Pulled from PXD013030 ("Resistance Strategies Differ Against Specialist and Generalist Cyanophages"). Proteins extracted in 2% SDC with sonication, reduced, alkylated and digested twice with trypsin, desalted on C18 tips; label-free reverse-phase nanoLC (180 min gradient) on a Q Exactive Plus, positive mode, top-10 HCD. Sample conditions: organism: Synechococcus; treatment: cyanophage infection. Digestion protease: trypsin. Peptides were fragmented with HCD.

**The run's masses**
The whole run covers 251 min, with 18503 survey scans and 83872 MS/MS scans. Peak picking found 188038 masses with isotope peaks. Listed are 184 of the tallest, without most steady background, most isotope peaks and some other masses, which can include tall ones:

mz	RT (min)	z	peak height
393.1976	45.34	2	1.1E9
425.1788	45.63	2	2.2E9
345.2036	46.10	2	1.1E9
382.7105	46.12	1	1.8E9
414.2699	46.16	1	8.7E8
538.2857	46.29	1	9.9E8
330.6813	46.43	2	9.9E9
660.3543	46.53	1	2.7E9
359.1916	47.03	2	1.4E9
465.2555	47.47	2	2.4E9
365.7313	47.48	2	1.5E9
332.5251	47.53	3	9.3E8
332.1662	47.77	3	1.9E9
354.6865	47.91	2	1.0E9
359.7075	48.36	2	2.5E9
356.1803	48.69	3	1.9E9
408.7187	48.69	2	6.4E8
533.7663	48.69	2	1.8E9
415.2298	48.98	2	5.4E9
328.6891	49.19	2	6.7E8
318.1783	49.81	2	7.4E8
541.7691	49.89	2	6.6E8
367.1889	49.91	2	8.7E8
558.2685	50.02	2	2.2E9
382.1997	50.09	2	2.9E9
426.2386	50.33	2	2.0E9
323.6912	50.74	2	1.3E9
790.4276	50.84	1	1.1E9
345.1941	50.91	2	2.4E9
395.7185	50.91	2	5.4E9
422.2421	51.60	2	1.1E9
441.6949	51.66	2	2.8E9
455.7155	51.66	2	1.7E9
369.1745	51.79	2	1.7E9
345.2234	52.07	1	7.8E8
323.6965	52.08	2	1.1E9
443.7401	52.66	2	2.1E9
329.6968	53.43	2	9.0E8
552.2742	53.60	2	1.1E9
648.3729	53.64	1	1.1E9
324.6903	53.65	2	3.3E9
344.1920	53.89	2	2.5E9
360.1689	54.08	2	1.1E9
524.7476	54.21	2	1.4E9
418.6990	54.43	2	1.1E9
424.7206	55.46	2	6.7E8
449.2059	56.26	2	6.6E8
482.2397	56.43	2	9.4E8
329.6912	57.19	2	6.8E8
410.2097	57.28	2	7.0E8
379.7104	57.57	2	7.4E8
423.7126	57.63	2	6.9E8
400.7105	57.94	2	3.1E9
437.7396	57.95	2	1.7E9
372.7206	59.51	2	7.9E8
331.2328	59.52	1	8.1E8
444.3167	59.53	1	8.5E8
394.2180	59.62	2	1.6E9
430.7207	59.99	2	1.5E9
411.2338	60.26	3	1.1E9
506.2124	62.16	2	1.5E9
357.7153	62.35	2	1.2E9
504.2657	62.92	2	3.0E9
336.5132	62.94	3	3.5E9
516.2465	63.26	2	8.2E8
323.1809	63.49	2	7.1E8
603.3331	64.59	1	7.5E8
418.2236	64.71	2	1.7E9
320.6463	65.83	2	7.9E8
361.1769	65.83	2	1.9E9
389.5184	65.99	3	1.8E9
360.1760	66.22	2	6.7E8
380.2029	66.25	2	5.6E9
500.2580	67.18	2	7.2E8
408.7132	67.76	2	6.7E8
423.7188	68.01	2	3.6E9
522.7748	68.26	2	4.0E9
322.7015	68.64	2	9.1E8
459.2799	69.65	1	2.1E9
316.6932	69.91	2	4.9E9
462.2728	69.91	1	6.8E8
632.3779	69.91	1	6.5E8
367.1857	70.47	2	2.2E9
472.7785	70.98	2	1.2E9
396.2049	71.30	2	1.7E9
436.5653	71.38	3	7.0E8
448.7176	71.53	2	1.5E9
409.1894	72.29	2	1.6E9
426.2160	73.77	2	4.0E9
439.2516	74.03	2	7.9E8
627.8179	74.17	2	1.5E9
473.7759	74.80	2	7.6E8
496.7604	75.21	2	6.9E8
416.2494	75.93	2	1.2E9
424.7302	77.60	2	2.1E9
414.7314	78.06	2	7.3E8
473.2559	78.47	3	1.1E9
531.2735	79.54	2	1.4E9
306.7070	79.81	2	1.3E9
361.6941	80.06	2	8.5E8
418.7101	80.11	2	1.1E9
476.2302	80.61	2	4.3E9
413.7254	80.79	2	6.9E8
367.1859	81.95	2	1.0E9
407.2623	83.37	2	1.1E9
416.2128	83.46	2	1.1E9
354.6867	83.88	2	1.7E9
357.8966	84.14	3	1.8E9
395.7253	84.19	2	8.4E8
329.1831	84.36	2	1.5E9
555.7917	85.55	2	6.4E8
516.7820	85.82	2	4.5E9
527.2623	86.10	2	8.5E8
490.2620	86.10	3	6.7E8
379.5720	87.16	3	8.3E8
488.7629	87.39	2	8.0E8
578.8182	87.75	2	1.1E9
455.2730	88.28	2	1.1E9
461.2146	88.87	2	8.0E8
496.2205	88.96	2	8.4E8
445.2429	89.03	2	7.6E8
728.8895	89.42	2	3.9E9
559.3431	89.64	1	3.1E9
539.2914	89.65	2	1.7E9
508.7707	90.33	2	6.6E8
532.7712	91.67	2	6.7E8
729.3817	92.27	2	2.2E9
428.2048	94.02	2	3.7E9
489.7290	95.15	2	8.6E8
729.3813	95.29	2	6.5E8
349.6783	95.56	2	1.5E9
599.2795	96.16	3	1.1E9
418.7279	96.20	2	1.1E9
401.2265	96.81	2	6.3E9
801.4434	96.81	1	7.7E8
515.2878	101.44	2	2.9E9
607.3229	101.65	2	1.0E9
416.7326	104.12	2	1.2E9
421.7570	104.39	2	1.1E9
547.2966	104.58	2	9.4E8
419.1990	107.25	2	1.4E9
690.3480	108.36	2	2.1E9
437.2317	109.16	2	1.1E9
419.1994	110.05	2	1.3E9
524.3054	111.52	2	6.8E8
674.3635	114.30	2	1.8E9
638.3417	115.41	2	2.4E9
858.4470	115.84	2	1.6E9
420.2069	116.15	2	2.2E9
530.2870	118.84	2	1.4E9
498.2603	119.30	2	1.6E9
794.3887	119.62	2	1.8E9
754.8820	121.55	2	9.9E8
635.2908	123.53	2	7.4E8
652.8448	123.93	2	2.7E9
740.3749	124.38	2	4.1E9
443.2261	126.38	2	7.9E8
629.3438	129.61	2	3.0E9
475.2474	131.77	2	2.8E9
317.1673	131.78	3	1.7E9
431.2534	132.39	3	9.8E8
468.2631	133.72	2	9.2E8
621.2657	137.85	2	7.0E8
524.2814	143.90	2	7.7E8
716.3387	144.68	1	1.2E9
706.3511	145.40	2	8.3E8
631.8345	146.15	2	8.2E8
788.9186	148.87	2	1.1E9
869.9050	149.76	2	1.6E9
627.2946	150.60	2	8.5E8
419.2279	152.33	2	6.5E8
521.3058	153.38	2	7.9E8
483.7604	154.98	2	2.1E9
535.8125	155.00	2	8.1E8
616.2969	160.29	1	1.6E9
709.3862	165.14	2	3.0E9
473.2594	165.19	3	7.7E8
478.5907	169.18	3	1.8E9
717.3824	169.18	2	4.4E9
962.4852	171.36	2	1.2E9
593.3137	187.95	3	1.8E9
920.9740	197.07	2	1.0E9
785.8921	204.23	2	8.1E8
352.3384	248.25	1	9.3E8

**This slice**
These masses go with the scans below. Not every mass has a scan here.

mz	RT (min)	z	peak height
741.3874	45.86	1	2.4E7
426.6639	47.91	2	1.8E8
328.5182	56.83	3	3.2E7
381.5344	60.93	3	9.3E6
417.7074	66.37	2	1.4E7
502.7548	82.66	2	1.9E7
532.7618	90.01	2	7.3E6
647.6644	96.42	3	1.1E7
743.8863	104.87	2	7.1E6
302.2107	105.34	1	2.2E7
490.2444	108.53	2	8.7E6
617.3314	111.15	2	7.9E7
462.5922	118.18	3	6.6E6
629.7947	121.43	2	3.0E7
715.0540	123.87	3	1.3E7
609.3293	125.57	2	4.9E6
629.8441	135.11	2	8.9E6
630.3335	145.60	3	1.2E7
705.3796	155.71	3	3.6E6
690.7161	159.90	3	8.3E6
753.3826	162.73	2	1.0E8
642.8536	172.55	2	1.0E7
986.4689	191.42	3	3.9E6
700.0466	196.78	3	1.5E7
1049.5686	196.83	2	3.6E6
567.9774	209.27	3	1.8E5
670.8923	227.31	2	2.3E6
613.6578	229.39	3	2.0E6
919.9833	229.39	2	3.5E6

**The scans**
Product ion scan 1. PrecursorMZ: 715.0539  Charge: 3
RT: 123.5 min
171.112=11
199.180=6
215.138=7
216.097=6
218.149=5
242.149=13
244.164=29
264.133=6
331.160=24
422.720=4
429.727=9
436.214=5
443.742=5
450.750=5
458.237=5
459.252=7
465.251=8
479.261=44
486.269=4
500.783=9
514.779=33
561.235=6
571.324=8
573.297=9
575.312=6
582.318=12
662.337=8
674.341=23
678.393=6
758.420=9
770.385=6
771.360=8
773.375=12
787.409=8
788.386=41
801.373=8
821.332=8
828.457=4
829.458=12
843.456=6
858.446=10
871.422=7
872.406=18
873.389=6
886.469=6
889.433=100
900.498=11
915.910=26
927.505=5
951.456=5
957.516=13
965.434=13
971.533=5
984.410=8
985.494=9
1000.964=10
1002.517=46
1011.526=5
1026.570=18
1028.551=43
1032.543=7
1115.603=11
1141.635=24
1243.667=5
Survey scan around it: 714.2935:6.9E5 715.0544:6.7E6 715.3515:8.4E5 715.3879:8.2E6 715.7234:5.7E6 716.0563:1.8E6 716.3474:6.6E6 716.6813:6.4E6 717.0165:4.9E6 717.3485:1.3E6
Fragment ions: 171.11: b2, 215.14: internal-IT, 216.10: internal-TN, 242.15: b3, 244.16: y2, 436.21: y8-H2O 2+, 450.75: b9 2+, 459.25: y4, 479.26: b10 2+, 514.78: b11 2+, 571.32: b12 2+, 573.30: y5, 674.34: y6, 678.39: b14 2+, 758.42: b7, 771.36: y7-NH3, 788.39: y7, 829.46: b8, 871.42: y8-H2O, 872.41: y8-NH3, 886.47: b18 2+, 889.43: y8, 900.50: b9, 957.52: b10, 985.49: y9-NH3, 1002.52: y9, 1011.53: b11-NH3, 1028.55: b11, 1115.60: y10, 1141.64: b12, 1243.67: y12
Matches:
  AVAIM(+15.99)K(+57.02)AAAGALITNTNSQPK 70%

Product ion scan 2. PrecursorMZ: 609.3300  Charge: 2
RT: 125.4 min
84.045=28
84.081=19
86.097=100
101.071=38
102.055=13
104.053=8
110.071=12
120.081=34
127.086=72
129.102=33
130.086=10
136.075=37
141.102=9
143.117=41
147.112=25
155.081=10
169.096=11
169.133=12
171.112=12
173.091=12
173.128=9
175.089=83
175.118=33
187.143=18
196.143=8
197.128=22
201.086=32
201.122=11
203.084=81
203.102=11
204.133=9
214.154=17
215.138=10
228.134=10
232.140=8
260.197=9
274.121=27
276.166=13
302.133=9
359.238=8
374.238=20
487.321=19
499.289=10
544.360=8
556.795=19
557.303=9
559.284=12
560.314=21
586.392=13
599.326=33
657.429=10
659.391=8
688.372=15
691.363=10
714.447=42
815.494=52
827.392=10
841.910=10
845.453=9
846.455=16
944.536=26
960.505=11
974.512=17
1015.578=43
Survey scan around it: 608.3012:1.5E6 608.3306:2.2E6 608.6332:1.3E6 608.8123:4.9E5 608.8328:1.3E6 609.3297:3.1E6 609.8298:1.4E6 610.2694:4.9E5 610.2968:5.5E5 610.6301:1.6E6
Fragment ions: 84.05: E-H2O immonium, 84.08: K-NH3 immonium, 86.10: L/I immonium, 102.06: E immonium, 104.05: M immonium, 129.10: y1-H2O, 130.09: y1-NH3, 143.12: internal-AV-CO, 147.11: y1, 171.11: internal-AV, 173.09: internal-AE-CO, 175.09: a2, 201.09: internal-AE, 203.08: b2, 228.13: internal-IN, 260.20: y2, 274.12: b3, 302.13: internal-AET, 374.24: y3, 487.32: y4, 499.29: y10-H2O 2+, 586.39: y5, 657.43: y6, 714.45: y7, 815.49: y8, 944.54: y9, 1015.58: y10
Matches:
  AMAETGAVINIK 99%

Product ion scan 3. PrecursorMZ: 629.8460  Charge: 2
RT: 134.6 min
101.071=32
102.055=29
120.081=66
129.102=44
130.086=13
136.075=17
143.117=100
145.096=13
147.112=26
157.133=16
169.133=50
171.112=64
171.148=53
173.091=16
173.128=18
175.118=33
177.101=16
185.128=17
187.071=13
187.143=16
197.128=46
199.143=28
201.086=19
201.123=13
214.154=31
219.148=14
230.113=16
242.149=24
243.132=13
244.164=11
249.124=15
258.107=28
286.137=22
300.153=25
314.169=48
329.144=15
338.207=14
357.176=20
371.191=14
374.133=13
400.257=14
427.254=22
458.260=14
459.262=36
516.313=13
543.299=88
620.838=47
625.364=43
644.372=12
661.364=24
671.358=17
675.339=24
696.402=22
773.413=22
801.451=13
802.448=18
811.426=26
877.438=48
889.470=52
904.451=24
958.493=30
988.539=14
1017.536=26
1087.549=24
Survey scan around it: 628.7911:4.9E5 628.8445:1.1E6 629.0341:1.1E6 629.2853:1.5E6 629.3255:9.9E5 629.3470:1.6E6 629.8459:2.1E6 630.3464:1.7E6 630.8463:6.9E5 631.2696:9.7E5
Fragment ions: 101.07: a1, 102.06: E immonium, 129.10: y1-H2O, 130.09: y1-NH3, 147.11: y1, 214.15: a2, 242.15: b2, 338.21: b3-NH3, 516.31: y5, 620.84: precursor-H2O 2+, 644.37: y6, 773.41: y7, 904.45: y8, 1017.54: y9
Matches:
  QLLMEQAGQLK 99%

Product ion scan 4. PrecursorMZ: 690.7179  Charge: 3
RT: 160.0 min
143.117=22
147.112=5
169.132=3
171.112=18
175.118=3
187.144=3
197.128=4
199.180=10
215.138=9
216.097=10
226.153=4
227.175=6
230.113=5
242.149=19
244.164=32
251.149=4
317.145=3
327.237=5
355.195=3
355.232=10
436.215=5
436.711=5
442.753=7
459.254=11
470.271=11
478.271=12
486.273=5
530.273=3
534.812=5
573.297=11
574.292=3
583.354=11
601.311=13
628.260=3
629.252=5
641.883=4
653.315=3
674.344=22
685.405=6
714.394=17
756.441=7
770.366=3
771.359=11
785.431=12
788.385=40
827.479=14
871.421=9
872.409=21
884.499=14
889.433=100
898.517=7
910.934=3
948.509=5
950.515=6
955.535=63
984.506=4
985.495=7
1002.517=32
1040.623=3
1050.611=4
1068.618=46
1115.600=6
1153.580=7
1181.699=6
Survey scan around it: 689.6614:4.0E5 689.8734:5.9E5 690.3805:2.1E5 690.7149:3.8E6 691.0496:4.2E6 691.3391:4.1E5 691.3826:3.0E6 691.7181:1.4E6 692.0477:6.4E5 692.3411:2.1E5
Fragment ions: 143.12: a2, 147.11: y1, 171.11: b2, 187.14: internal-IT-CO, 197.13: internal-IT-H2O, 199.18: internal-LI-CO, 215.14: internal-IT, 216.10: internal-TN, 226.15: y2-H2O, 227.18: internal-LI, 242.15: b3, 244.16: y2, 317.15: internal-TNT, 327.24: a4, 355.20: y3-NH3, 355.23: b4, 436.22: y8-H2O 2+, 436.71: y8-NH3 2+, 442.75: b10 2+, 459.25: y4, 478.27: b11 2+, 486.27: b5, 534.81: b12 2+, 573.30: y5, 641.88: b14 2+, 674.34: y6, 685.41: b7, 756.44: b8, 771.36: y7-NH3, 788.39: y7, 827.48: b9, 871.42: y8-H2O, 872.41: y8-NH3, 884.50: b10, 889.43: y8, 950.52: y19 2+, 955.54: b11, 984.51: y9-H2O, 985.50: y9-NH3, 1002.52: y9, 1040.62: a12, 1050.61: b12-H2O, 1068.62: b12, 1115.60: y10, 1181.70: b13
Matches:
  AVAIMKAAAGALITNTNSQPK 99%

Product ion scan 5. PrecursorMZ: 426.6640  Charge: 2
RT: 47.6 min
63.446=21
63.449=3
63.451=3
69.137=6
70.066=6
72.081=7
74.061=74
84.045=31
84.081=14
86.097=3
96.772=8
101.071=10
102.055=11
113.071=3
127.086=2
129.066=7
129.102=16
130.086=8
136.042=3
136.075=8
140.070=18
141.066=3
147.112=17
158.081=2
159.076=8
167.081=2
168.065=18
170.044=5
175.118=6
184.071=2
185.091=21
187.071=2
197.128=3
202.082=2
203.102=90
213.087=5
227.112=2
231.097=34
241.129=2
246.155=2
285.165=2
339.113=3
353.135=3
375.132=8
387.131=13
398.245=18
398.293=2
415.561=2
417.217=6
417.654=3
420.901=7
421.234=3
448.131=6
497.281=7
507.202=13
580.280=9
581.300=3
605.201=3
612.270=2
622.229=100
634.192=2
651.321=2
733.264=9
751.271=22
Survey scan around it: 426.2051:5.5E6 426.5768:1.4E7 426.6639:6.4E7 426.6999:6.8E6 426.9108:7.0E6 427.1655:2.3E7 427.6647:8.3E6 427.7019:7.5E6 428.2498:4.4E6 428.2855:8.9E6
Fragment ions: no ion series assigned
Matches: none found

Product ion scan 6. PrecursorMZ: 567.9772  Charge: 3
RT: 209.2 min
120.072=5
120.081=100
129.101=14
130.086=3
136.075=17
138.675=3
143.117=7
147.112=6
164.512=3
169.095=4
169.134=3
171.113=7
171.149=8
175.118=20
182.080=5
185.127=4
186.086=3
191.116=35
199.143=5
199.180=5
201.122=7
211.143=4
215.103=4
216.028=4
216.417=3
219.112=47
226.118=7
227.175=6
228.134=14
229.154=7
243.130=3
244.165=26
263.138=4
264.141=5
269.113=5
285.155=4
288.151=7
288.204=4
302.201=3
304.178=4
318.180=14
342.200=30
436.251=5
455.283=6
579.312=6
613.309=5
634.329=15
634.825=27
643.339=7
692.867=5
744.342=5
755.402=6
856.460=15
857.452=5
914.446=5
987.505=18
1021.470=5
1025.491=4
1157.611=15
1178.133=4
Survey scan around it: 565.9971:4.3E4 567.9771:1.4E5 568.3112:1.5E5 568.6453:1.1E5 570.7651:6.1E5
Fragment ions: 120.08: F immonium, 129.10: y1-H2O, 130.09: y1-NH3, 143.12: internal-AV-CO, 147.11: y1, 171.11: internal-AV, 171.15: internal-VV-CO, 186.09: internal-QG, 191.12: a2, 199.14: internal-VV, 211.14: internal-LP, 219.11: b2, 228.13: internal-VQ, 244.17: y2, 285.16: internal-VQG, 318.18: b3, 579.31: y10 2+, 634.33: y11-H2O 2+, 634.83: y11-NH3 2+, 643.34: y11 2+, 692.87: y12 2+, 856.46: y7, 987.51: y8, 1157.61: y10
Matches:
  FAVVQGLMTNFHLPK 99%

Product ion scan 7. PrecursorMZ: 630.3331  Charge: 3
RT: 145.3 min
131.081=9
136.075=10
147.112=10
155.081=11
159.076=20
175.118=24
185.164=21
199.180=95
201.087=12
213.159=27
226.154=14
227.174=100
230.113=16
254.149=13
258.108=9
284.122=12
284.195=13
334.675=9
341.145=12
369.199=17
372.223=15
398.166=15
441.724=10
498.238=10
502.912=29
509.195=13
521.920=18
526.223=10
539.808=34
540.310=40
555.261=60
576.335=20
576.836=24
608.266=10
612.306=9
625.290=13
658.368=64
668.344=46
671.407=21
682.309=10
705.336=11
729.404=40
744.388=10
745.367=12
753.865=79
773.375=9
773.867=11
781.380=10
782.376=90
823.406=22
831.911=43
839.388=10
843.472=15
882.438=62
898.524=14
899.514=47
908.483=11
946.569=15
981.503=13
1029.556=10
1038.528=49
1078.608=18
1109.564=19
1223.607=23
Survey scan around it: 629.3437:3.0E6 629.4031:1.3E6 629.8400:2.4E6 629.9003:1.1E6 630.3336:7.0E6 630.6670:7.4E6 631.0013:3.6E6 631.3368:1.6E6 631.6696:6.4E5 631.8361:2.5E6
Fragment ions: 155.08: internal-GP, 175.12: y1, 185.16: internal-LV-CO, 199.18: a2, 213.16: internal-LV, 227.17: b2, 254.15: internal-VGP, 284.12: internal-PGE, 334.68: y6 2+, 341.15: internal-GPGE, 369.20: y3, 398.17: internal-PGEN, 441.72: y8 2+, 498.24: y4, 521.92: y16 3+, 526.22: internal-PGENAG, 555.26: y5, 612.31: y12 2+, 668.34: y6, 705.34: y14 2+, 753.87: y15 2+, 773.38: y16-H2O 2+, 773.87: y16-NH3 2+, 782.38: y16 2+, 831.91: y17 2+, 882.44: y8, 908.48: b10, 981.50: y9, 1038.53: y10, 1109.56: y11, 1223.61: y12
Matches:
  ILVGPGENAGVVDLGEGHR 99%
Probably co-isolated: SAAEGLAPALMAR (2+, m/z 629.33): 159.08: b2, 230.11: b3, 658.37: y6, 729.40: y7, 899.51: y9

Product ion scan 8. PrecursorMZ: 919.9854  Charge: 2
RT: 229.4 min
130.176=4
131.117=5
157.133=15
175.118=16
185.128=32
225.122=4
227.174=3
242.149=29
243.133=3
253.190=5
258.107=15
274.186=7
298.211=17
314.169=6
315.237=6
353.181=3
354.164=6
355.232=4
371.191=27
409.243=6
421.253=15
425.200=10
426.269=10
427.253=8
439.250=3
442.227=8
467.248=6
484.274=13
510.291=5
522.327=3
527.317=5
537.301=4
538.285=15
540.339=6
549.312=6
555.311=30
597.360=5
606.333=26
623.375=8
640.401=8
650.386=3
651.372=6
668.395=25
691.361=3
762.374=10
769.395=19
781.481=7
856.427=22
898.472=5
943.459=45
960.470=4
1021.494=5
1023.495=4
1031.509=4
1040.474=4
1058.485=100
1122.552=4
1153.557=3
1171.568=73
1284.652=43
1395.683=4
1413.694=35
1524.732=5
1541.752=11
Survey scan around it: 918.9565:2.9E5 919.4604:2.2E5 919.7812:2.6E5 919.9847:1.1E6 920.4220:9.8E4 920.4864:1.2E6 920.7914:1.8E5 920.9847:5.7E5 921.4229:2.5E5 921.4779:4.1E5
Fragment ions: 157.13: a2, 175.12: y1, 185.13: b2, 225.12: internal-EL-H2O, 227.17: internal-LL, 242.15: internal-LQ, 243.13: internal-EL, 258.11: internal-QE, 274.19: y2, 298.21: b3, 353.18: internal-LQE-H2O, 355.23: internal-LLQ, 371.19: internal-LQE, 409.24: b4-NH3, 421.25: y3, 426.27: b4, 484.27: internal-LLQE, 527.32: a5, 537.30: b5-H2O, 538.29: b5-NH3, 549.31: y4, 555.31: b5, 606.33: y5, 640.40: a6, 650.39: b6-H2O, 651.37: b6-NH3, 668.40: b6, 762.37: y13-H2O 2+, 769.40: y6, 781.48: b7, 856.43: y7, 943.46: y8, 1040.47: y9-H2O, 1058.49: y9, 1153.56: y10-H2O, 1171.57: y10, 1284.65: y11, 1395.68: y12-H2O, 1413.69: y12, 1524.73: y13-NH3, 1541.75: y13
Matches:
  ALLQELIDSSYGQFVR 99%

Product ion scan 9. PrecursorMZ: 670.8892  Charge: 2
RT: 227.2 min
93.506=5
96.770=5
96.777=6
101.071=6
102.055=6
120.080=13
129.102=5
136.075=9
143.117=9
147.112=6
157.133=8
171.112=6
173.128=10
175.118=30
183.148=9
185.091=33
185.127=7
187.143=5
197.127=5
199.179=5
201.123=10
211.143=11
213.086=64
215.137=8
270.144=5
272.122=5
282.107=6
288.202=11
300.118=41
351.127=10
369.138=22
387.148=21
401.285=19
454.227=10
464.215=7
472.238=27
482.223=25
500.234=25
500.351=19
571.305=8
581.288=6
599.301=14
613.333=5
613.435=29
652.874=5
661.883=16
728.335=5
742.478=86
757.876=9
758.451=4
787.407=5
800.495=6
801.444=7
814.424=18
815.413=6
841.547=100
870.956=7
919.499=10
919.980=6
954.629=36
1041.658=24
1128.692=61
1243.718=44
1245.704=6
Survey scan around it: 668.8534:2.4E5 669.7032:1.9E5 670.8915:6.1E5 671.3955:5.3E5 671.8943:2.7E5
Fragment ions: 102.06: E immonium, 173.13: internal-SL-CO, 175.12: y1, 185.09: a2, 201.12: internal-SL, 213.09: b2, 272.12: a3, 282.11: b3-H2O, 288.20: y2, 300.12: b3, 369.14: b4-H2O, 387.15: b4, 401.29: y3, 472.24: a5, 482.22: b5-H2O, 500.23: b5, 500.35: y4, 571.31: a6, 581.29: b6-H2O, 599.30: b6, 613.44: y5, 661.88: precursor-H2O 2+, 728.34: b7, 742.48: y6, 841.55: y7, 954.63: y8, 1041.66: y9, 1128.69: y10, 1243.72: y11
Matches:
  PDSSLVELVLLR 99%

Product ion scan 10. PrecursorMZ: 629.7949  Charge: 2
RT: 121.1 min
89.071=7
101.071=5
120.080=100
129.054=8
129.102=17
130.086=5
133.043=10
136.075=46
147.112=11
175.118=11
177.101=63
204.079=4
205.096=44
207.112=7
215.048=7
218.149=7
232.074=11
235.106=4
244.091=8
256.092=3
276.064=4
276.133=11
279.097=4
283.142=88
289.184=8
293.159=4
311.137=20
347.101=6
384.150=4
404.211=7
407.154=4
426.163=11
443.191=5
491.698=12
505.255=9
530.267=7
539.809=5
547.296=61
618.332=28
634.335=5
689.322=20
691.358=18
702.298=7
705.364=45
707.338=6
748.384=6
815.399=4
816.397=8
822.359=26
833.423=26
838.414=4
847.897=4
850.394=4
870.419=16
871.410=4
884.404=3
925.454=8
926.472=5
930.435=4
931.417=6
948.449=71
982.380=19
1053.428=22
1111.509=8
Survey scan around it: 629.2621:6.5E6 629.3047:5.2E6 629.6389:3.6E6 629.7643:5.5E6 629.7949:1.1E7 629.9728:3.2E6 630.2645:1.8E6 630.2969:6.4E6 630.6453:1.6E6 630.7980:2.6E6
Fragment ions: 101.07: Q immonium, 120.08: F immonium, 136.08: Y immonium, 175.12: y1, 244.09: internal-DQ, 276.13: internal-FQ, 279.10: internal-YD, 283.14: a2, 311.14: b2, 407.15: internal-YDQ, 426.16: b3, 530.27: y4-NH3, 547.30: y4, 618.33: y5, 705.36: y6, 816.40: y7-NH3, 833.42: y7, 930.44: y8-H2O, 931.42: y8-NH3, 948.45: y8, 1111.51: y9
Matches:
  FYDQSAPFQR 99%

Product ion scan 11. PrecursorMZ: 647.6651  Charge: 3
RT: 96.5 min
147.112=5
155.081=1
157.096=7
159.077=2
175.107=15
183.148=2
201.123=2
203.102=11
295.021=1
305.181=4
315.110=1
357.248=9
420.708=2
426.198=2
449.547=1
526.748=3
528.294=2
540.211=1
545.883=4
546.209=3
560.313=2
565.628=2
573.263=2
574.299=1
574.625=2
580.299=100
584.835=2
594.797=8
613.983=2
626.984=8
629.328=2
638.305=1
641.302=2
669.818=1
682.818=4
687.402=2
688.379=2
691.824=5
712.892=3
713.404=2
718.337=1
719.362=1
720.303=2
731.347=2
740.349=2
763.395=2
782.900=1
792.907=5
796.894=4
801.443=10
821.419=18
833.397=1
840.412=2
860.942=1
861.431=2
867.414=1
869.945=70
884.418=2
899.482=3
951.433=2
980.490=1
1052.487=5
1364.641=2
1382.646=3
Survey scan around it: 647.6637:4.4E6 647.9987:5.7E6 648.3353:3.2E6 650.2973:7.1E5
Fragment ions: 147.11: y1, 155.08: internal-PG, 175.11: a2, 203.10: b2, 315.11: internal-PGC(+57.02), 357.25: y3, 528.29: y9 2+, 580.30: y15 3+, 584.84: y10 2+, 613.98: y16 3+, 682.82: b12-H2O 2+, 687.40: y6, 691.82: b12 2+, 712.89: y12 2+, 792.91: y13 2+, 821.42: y14 2+, 860.94: y15-H2O 2+, 861.43: y15-NH3 2+, 869.95: y15 2+, 899.48: y8, 1364.64: b12-H2O, 1382.65: b12
Matches:
  TTPGC(+57.02)QQLRPDQTTPIK 99%

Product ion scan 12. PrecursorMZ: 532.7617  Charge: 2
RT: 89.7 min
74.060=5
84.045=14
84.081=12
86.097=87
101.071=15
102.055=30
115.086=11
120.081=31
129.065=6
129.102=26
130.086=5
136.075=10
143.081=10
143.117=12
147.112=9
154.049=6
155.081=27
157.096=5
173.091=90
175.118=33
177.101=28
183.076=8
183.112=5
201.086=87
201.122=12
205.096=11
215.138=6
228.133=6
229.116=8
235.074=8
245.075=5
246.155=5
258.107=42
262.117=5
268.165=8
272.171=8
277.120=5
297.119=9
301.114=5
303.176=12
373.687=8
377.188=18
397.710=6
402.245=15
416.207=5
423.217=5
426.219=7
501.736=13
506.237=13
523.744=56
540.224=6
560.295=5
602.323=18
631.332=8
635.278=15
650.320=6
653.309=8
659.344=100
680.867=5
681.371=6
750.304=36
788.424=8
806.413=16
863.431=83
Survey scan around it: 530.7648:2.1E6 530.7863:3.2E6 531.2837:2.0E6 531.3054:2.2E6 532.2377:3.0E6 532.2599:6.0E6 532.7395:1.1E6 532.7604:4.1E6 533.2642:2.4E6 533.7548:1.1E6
Fragment ions: no ion series assigned
Matches: unknown
Several fragments fit a peptide of similar m/z: AEGFGAEVQR (2+, m/z 532.26): 175.12: y1, 201.09: b2, 258.11: b3, 303.18: y2, 402.25: y3, 602.32: y5, 659.34: y6, 806.41: y7, 863.43: y8

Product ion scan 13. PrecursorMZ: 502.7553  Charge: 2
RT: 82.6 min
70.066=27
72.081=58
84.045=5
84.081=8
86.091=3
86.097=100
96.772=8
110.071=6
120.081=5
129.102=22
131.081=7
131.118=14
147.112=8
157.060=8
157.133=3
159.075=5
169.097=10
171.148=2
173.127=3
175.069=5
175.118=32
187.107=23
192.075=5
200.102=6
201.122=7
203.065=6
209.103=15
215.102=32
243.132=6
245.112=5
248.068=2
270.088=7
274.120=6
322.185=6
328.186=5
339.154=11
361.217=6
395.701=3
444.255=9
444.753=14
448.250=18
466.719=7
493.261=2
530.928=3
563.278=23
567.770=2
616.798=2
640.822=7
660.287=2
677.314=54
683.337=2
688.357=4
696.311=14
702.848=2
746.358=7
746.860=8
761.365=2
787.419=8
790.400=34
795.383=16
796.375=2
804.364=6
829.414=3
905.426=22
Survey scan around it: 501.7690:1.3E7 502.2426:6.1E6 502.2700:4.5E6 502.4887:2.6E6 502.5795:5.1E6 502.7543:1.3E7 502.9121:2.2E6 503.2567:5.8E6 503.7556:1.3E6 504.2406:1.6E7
Fragment ions: 72.08: V immonium, 86.10: L/I immonium, 157.06: internal-SS-H2O, 175.07: internal-SS, 175.12: y1, 187.11: a2, 203.07: internal-N(+0.98)S, 215.10: b2, 328.19: b3, 361.22: y3, 395.70: y7 2+, 448.25: y4, 563.28: y5, 660.29: y6-NH3, 677.31: y6, 790.40: y7, 905.43: y8
Matches:
  VDLNN(+0.98)SSVR 98%

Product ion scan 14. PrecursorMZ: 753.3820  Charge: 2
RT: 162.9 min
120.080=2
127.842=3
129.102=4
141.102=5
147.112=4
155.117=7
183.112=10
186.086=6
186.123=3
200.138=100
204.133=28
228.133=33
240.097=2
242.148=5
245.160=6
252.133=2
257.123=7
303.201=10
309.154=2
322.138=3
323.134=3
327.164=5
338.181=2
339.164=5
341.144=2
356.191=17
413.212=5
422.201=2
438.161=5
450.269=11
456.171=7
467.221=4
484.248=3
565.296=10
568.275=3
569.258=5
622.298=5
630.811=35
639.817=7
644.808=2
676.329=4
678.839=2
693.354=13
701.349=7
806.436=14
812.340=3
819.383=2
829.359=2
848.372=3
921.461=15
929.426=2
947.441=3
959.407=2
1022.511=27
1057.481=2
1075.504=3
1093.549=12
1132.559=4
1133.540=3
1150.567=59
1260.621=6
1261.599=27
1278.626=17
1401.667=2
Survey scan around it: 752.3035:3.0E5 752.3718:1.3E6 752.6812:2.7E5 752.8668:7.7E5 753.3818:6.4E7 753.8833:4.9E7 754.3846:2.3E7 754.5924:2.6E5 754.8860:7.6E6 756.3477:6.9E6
Fragment ions: 120.08: F immonium, 129.10: y1-H2O, 147.11: y1, 186.09: internal-QG, 186.12: y2-H2O, 200.14: a2, 204.13: y2, 228.13: b2, 242.15: internal-IQ, 257.12: internal-QGA, 303.20: y3, 338.18: b3-H2O, 339.16: b3-NH3, 356.19: b3, 413.21: b4, 450.27: y4, 467.22: b5-NH3, 484.25: b5, 565.30: y5, 568.28: b6-NH3, 630.81: y12-H2O 2+, 639.82: y12 2+, 676.33: y6-NH3, 693.35: y6, 806.44: y7, 921.46: y8, 1022.51: y9, 1093.55: y10, 1132.56: y11-H2O, 1133.54: y11-NH3, 1150.57: y11, 1260.62: y12-H2O, 1261.60: y12-NH3, 1278.63: y12
Matches:
  NIQGATDLQDFVGK 99%

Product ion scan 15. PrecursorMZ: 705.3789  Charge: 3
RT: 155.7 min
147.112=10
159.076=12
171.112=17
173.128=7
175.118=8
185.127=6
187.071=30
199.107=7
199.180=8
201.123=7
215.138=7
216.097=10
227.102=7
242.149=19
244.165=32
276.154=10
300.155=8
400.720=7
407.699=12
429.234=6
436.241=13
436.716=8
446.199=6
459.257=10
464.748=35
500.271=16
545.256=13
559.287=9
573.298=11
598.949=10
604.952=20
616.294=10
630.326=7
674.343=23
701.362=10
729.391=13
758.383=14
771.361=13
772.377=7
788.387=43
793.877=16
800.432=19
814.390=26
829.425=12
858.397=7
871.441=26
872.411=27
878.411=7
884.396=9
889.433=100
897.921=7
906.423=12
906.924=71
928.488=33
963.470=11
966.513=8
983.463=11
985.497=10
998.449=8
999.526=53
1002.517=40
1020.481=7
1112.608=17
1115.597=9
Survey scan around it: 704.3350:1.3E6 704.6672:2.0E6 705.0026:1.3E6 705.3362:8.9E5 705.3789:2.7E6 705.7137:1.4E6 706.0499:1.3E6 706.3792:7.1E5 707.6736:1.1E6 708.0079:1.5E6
Fragment ions: 147.11: y1, 171.11: b2, 185.13: internal-AI, 215.14: internal-IT, 216.10: internal-TN, 242.15: b3, 244.17: y2, 400.72: b8 2+, 436.24: b9 2+, 459.26: y4, 464.75: b10 2+, 500.27: b11 2+, 573.30: y5, 674.34: y6, 729.39: b7, 771.36: y7-NH3, 788.39: y7, 800.43: b8, 872.41: y8-NH3, 889.43: y8, 928.49: b10, 985.50: y9-NH3, 999.53: b11, 1002.52: y9, 1112.61: b12, 1115.60: y10
Matches:
  AVAIM(+15.99)K(+27.99)AAAGALITNTNSQPK 30%

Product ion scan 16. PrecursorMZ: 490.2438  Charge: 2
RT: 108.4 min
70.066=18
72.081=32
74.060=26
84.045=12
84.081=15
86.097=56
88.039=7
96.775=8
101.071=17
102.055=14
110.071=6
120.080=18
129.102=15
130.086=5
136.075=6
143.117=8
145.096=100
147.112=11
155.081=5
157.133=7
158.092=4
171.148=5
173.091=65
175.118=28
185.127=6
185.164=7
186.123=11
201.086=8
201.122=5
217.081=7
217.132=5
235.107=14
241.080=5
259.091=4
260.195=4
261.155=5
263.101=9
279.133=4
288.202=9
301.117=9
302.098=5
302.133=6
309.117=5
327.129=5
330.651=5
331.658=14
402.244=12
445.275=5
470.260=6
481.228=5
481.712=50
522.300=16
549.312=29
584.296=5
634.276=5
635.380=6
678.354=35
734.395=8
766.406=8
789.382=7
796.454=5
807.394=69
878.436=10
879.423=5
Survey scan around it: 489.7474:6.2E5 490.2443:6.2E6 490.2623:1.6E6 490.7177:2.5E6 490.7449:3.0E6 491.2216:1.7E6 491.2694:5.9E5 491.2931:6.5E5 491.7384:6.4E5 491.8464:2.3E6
Fragment ions: 74.06: a1, 84.05: E-H2O immonium, 86.10: L/I immonium, 102.06: E immonium, 120.08: F immonium, 145.10: a2, 155.08: b2-H2O, 158.09: y1-NH3, 173.09: b2, 175.12: y1, 201.09: internal-AE, 241.08: internal-EE-H2O, 259.09: internal-EE, 288.20: y2, 302.13: b3, 402.24: y3, 549.31: y4, 678.35: y5, 789.38: y6-H2O, 807.39: y6, 878.44: y7
Matches:
  TAEEFNIR 99%

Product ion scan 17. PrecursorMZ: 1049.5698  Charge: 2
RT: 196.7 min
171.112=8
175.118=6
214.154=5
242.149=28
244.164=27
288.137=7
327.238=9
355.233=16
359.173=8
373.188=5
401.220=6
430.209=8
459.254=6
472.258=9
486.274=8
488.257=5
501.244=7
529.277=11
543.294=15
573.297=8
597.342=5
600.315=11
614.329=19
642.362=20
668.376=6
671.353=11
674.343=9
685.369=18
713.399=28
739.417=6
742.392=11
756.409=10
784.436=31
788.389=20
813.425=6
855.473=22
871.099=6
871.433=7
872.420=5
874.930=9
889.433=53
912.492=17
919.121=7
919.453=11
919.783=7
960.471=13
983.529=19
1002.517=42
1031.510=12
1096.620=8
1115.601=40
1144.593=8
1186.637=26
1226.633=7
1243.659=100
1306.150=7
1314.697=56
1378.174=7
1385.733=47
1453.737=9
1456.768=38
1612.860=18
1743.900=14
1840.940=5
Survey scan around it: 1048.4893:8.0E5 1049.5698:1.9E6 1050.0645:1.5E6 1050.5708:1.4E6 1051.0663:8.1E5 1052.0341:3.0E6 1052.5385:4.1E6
Compared with scan 4, this peptide measures about 27.99 Da heavier. Recurring here: that scan's y2, y4, y5, y6, y7, y8, y9 and y10. Moved by the same mass: scan 4's b7 to 713.40, b8 to 784.44, b9 to 855.47, b10 to 912.49, b11 to 983.53.
Fragment ions: 171.11: b2, 214.15: a3, 242.15: b3, 244.16: y2, 288.14: internal-MK(+27.99), 327.24: a4, 355.23: b4, 359.17: internal-MK(+27.99)A, 401.22: internal-IMK(+27.99), 430.21: internal-MK(+27.99)AA, 459.25: y4, 472.26: internal-AIMK(+27.99), 486.27: b5, 573.30: y5, 642.36: b6, 674.34: y6, 713.40: b7, 784.44: b8, 788.39: y7, 855.47: b9, 889.43: y8, 912.49: b10, 983.53: b11, 1002.52: y9, 1096.62: b12, 1115.60: y10, 1186.64: y11, 1226.63: y12-NH3, 1243.66: y12, 1314.70: y13, 1385.73: y14, 1456.77: y15, 1612.86: y16, 1743.90: y17
Matches:
  AVAIMK(+27.99)AAAGALITNTNSQPK 90%

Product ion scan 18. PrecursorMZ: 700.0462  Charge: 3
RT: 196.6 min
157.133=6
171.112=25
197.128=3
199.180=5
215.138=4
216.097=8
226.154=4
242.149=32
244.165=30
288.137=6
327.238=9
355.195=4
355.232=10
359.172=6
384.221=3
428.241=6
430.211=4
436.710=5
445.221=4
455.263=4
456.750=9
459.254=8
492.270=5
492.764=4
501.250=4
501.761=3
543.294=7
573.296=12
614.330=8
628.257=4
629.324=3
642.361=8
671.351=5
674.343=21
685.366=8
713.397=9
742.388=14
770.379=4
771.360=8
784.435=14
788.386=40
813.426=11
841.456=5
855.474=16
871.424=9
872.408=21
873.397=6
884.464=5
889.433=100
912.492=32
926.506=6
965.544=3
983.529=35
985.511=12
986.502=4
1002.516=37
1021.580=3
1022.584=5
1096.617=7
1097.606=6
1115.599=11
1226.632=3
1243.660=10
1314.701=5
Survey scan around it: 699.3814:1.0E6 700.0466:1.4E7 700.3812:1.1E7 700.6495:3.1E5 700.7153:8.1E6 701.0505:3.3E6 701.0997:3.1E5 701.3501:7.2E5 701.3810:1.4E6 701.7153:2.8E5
Same neutral mass as scan 17, in a different charge state and at about the same time. The peaks in common include that scan's y5, y6, y7, y8, y9, y10, y12 and y13.
Fragment ions: 171.11: b2, 197.13: internal-IT-H2O, 215.14: internal-IT, 216.10: internal-TN, 226.15: y2-H2O, 242.15: b3, 244.17: y2, 288.14: internal-MK(+27.99), 327.24: a4, 355.20: y3-NH3, 355.23: b4, 359.17: internal-MK(+27.99)A, 428.24: b9 2+, 430.21: internal-MK(+27.99)AA, 436.71: y8-NH3 2+, 445.22: y8 2+, 456.75: b10 2+, 459.25: y4, 492.27: b11 2+, 501.76: y9 2+, 573.30: y5, 642.36: b6, 674.34: y6, 713.40: b7, 770.38: y7-H2O, 771.36: y7-NH3, 784.44: b8, 788.39: y7, 855.47: b9, 871.42: y8-H2O, 872.41: y8-NH3, 889.43: y8, 912.49: b10, 983.53: b11, 1002.52: y9, 1096.62: b12, 1115.60: y10, 1226.63: y12-NH3, 1243.66: y12, 1314.70: y13
Matches:
  AVAIMK(+27.99)AAAGALITNTNSQPK 85%

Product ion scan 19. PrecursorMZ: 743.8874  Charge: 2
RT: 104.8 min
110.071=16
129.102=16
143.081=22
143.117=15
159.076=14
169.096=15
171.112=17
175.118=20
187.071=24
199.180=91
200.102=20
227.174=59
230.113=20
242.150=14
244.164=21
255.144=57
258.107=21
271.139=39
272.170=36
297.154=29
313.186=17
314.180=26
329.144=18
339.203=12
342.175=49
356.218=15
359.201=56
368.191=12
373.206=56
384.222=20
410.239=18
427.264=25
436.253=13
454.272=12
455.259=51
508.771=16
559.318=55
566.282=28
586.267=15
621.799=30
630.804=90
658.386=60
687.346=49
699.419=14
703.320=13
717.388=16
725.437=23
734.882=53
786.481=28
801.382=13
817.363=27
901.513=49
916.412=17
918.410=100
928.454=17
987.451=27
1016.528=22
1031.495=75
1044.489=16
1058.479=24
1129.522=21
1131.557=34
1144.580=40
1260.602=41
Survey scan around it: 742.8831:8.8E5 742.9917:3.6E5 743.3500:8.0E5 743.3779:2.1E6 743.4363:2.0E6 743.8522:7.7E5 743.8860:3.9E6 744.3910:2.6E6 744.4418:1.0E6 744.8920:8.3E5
Fragment ions: 175.12: y1, 199.18: a2, 227.17: b2, 255.14: y2-NH3, 272.17: y2, 342.18: y3-NH3, 356.22: b3, 359.20: y3, 508.77: y9 2+, 559.32: y5, 566.28: y10 2+, 586.27: b5, 621.80: y11-H2O 2+, 630.80: y11 2+, 658.39: y6, 687.35: y12 2+, 734.88: precursor-H2O 2+, 786.48: y7, 901.51: y8, 928.45: b8, 1016.53: y9, 1131.56: y10, 1260.60: y11
Matches:
  LLEDDN(+0.98)KVTVSPR 99%

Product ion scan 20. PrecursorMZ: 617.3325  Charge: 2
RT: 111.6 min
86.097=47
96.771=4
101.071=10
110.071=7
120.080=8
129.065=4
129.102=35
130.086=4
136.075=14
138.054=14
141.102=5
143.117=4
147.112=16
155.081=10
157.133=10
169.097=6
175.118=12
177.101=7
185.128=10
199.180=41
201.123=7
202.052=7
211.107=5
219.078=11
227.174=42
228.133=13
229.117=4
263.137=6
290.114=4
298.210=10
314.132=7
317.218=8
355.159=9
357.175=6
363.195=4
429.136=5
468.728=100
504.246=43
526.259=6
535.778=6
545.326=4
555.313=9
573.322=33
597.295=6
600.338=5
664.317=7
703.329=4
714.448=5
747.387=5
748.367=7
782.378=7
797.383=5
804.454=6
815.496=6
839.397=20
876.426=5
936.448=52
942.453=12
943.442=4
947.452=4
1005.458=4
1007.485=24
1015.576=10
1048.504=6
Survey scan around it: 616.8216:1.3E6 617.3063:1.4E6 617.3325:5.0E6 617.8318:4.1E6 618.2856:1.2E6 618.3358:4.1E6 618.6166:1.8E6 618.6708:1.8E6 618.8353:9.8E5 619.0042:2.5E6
Compared with scan 2, this peptide measures about 16.00 Da heavier. Recurring here: scan 2's y1, y7, y8 and y10.
Fragment ions: 86.10: L/I immonium, 129.10: y1-H2O, 130.09: y1-NH3, 147.11: y1, 155.08: b2-CH4SO, 219.08: b2, 290.11: b3, 355.16: b4-CH4SO, 714.45: y7, 815.50: y8, 1015.58: y10
Matches:
  AM(+15.99)AETGAVINIK 90%

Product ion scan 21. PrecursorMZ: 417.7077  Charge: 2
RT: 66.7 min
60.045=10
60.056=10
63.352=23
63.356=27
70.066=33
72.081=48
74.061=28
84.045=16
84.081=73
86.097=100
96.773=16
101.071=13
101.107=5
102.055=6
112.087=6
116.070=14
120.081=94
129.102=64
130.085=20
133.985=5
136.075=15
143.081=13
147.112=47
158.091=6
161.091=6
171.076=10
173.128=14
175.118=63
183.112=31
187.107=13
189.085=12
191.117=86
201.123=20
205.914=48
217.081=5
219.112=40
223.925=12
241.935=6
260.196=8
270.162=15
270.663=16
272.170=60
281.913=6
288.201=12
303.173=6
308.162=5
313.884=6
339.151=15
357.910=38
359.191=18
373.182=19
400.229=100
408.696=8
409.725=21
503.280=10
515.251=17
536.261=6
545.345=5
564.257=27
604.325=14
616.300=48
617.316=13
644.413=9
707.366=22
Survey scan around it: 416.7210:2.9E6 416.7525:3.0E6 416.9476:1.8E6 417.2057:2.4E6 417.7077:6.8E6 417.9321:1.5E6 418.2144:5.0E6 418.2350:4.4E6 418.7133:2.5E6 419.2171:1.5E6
Fragment ions: 70.07: P immonium, 74.06: T immonium, 84.05: Q-NH3 immonium, 101.07: Q immonium, 112.09: R-NH3 immonium, 120.08: F immonium, 158.09: y1-NH3, 175.12: y1, 191.12: a2, 219.11: b2, 303.17: y2, 373.18: y6-H2O 2+, 400.23: y3, 408.70: precursor-H2O 2+, 515.25: y4, 616.30: y5
Matches:
  AFTDPQR 98%

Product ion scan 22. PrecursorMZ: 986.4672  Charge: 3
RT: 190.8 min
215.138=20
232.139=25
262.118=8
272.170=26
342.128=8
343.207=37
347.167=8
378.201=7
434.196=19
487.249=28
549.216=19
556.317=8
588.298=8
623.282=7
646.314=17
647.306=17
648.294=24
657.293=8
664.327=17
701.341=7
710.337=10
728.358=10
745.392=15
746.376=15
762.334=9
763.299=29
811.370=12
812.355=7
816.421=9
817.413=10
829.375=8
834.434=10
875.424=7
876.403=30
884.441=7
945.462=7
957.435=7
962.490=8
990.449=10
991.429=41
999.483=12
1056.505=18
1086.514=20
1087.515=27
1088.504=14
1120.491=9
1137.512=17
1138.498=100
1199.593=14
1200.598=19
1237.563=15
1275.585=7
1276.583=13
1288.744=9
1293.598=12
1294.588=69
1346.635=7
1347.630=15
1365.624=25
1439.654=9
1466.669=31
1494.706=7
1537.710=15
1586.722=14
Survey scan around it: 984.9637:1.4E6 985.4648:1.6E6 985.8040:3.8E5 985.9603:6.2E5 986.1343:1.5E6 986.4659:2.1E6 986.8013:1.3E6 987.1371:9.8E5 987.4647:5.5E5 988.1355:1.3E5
Fragment ions: no ion series assigned
Matches: unidentified

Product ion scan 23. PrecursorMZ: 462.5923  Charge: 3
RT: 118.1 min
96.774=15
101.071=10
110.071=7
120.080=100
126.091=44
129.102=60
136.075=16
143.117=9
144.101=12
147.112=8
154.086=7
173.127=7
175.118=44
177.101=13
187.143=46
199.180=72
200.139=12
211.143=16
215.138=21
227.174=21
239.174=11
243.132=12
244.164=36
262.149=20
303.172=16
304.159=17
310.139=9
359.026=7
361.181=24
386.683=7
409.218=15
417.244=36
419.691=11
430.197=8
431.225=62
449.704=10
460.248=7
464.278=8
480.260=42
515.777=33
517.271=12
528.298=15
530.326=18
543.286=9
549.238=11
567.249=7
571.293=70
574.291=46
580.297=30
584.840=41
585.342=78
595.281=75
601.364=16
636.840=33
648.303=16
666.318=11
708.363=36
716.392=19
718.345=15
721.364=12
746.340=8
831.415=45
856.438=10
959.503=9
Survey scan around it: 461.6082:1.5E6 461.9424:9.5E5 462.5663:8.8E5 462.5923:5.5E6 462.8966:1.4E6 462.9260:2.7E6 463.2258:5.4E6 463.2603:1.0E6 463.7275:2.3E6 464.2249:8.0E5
Fragment ions: 175.12: y1, 199.18: a2, 227.17: b2, 304.16: y2, 417.24: y3, 480.26: y8 2+, 515.78: y9 2+, 530.33: y4, 571.29: y10-H2O 2+, 580.30: y10 2+, 601.36: y5, 636.84: y11 2+, 716.39: y6, 831.42: y7, 856.44: b8, 959.50: y8
Matches:
  LLEAKDDALIER 99%

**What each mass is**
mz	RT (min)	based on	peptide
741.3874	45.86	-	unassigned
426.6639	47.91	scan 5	unassigned
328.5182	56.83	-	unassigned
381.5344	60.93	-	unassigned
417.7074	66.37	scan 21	AFTDPQR
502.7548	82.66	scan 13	VDLNN(+0.98)SSVR
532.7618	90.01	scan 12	unassigned
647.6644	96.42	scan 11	TTPGC(+57.02)QQLRPDQTTPIK
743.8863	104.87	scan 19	LLEDDN(+0.98)KVTVSPR
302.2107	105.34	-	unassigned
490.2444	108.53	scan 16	TAEEFNIR
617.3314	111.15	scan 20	AM(+15.99)AETGAVINIK
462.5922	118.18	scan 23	LLEAKDDALIER
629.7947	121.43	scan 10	FYDQSAPFQR
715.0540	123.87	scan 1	AVAIM(+15.99)K(+57.02)AAAGALITNTNSQPK (uncertain)
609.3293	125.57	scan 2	AMAETGAVINIK
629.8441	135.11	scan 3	QLLMEQAGQLK
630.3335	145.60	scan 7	ILVGPGENAGVVDLGEGHR
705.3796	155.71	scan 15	AVAIM(+15.99)K(+27.99)AAAGALITNTNSQPK (only a guess)
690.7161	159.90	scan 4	AVAIMKAAAGALITNTNSQPK
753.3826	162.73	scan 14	NIQGATDLQDFVGK
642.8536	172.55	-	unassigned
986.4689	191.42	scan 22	unassigned
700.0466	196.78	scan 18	AVAIMK(+27.99)AAAGALITNTNSQPK
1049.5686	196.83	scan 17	AVAIMK(+27.99)AAAGALITNTNSQPK
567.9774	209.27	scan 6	FAVVQGLMTNFHLPK
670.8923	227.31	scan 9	PDSSLVELVLLR
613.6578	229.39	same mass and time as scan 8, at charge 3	ALLQELIDSSYGQFVR
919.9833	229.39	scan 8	ALLQELIDSSYGQFVR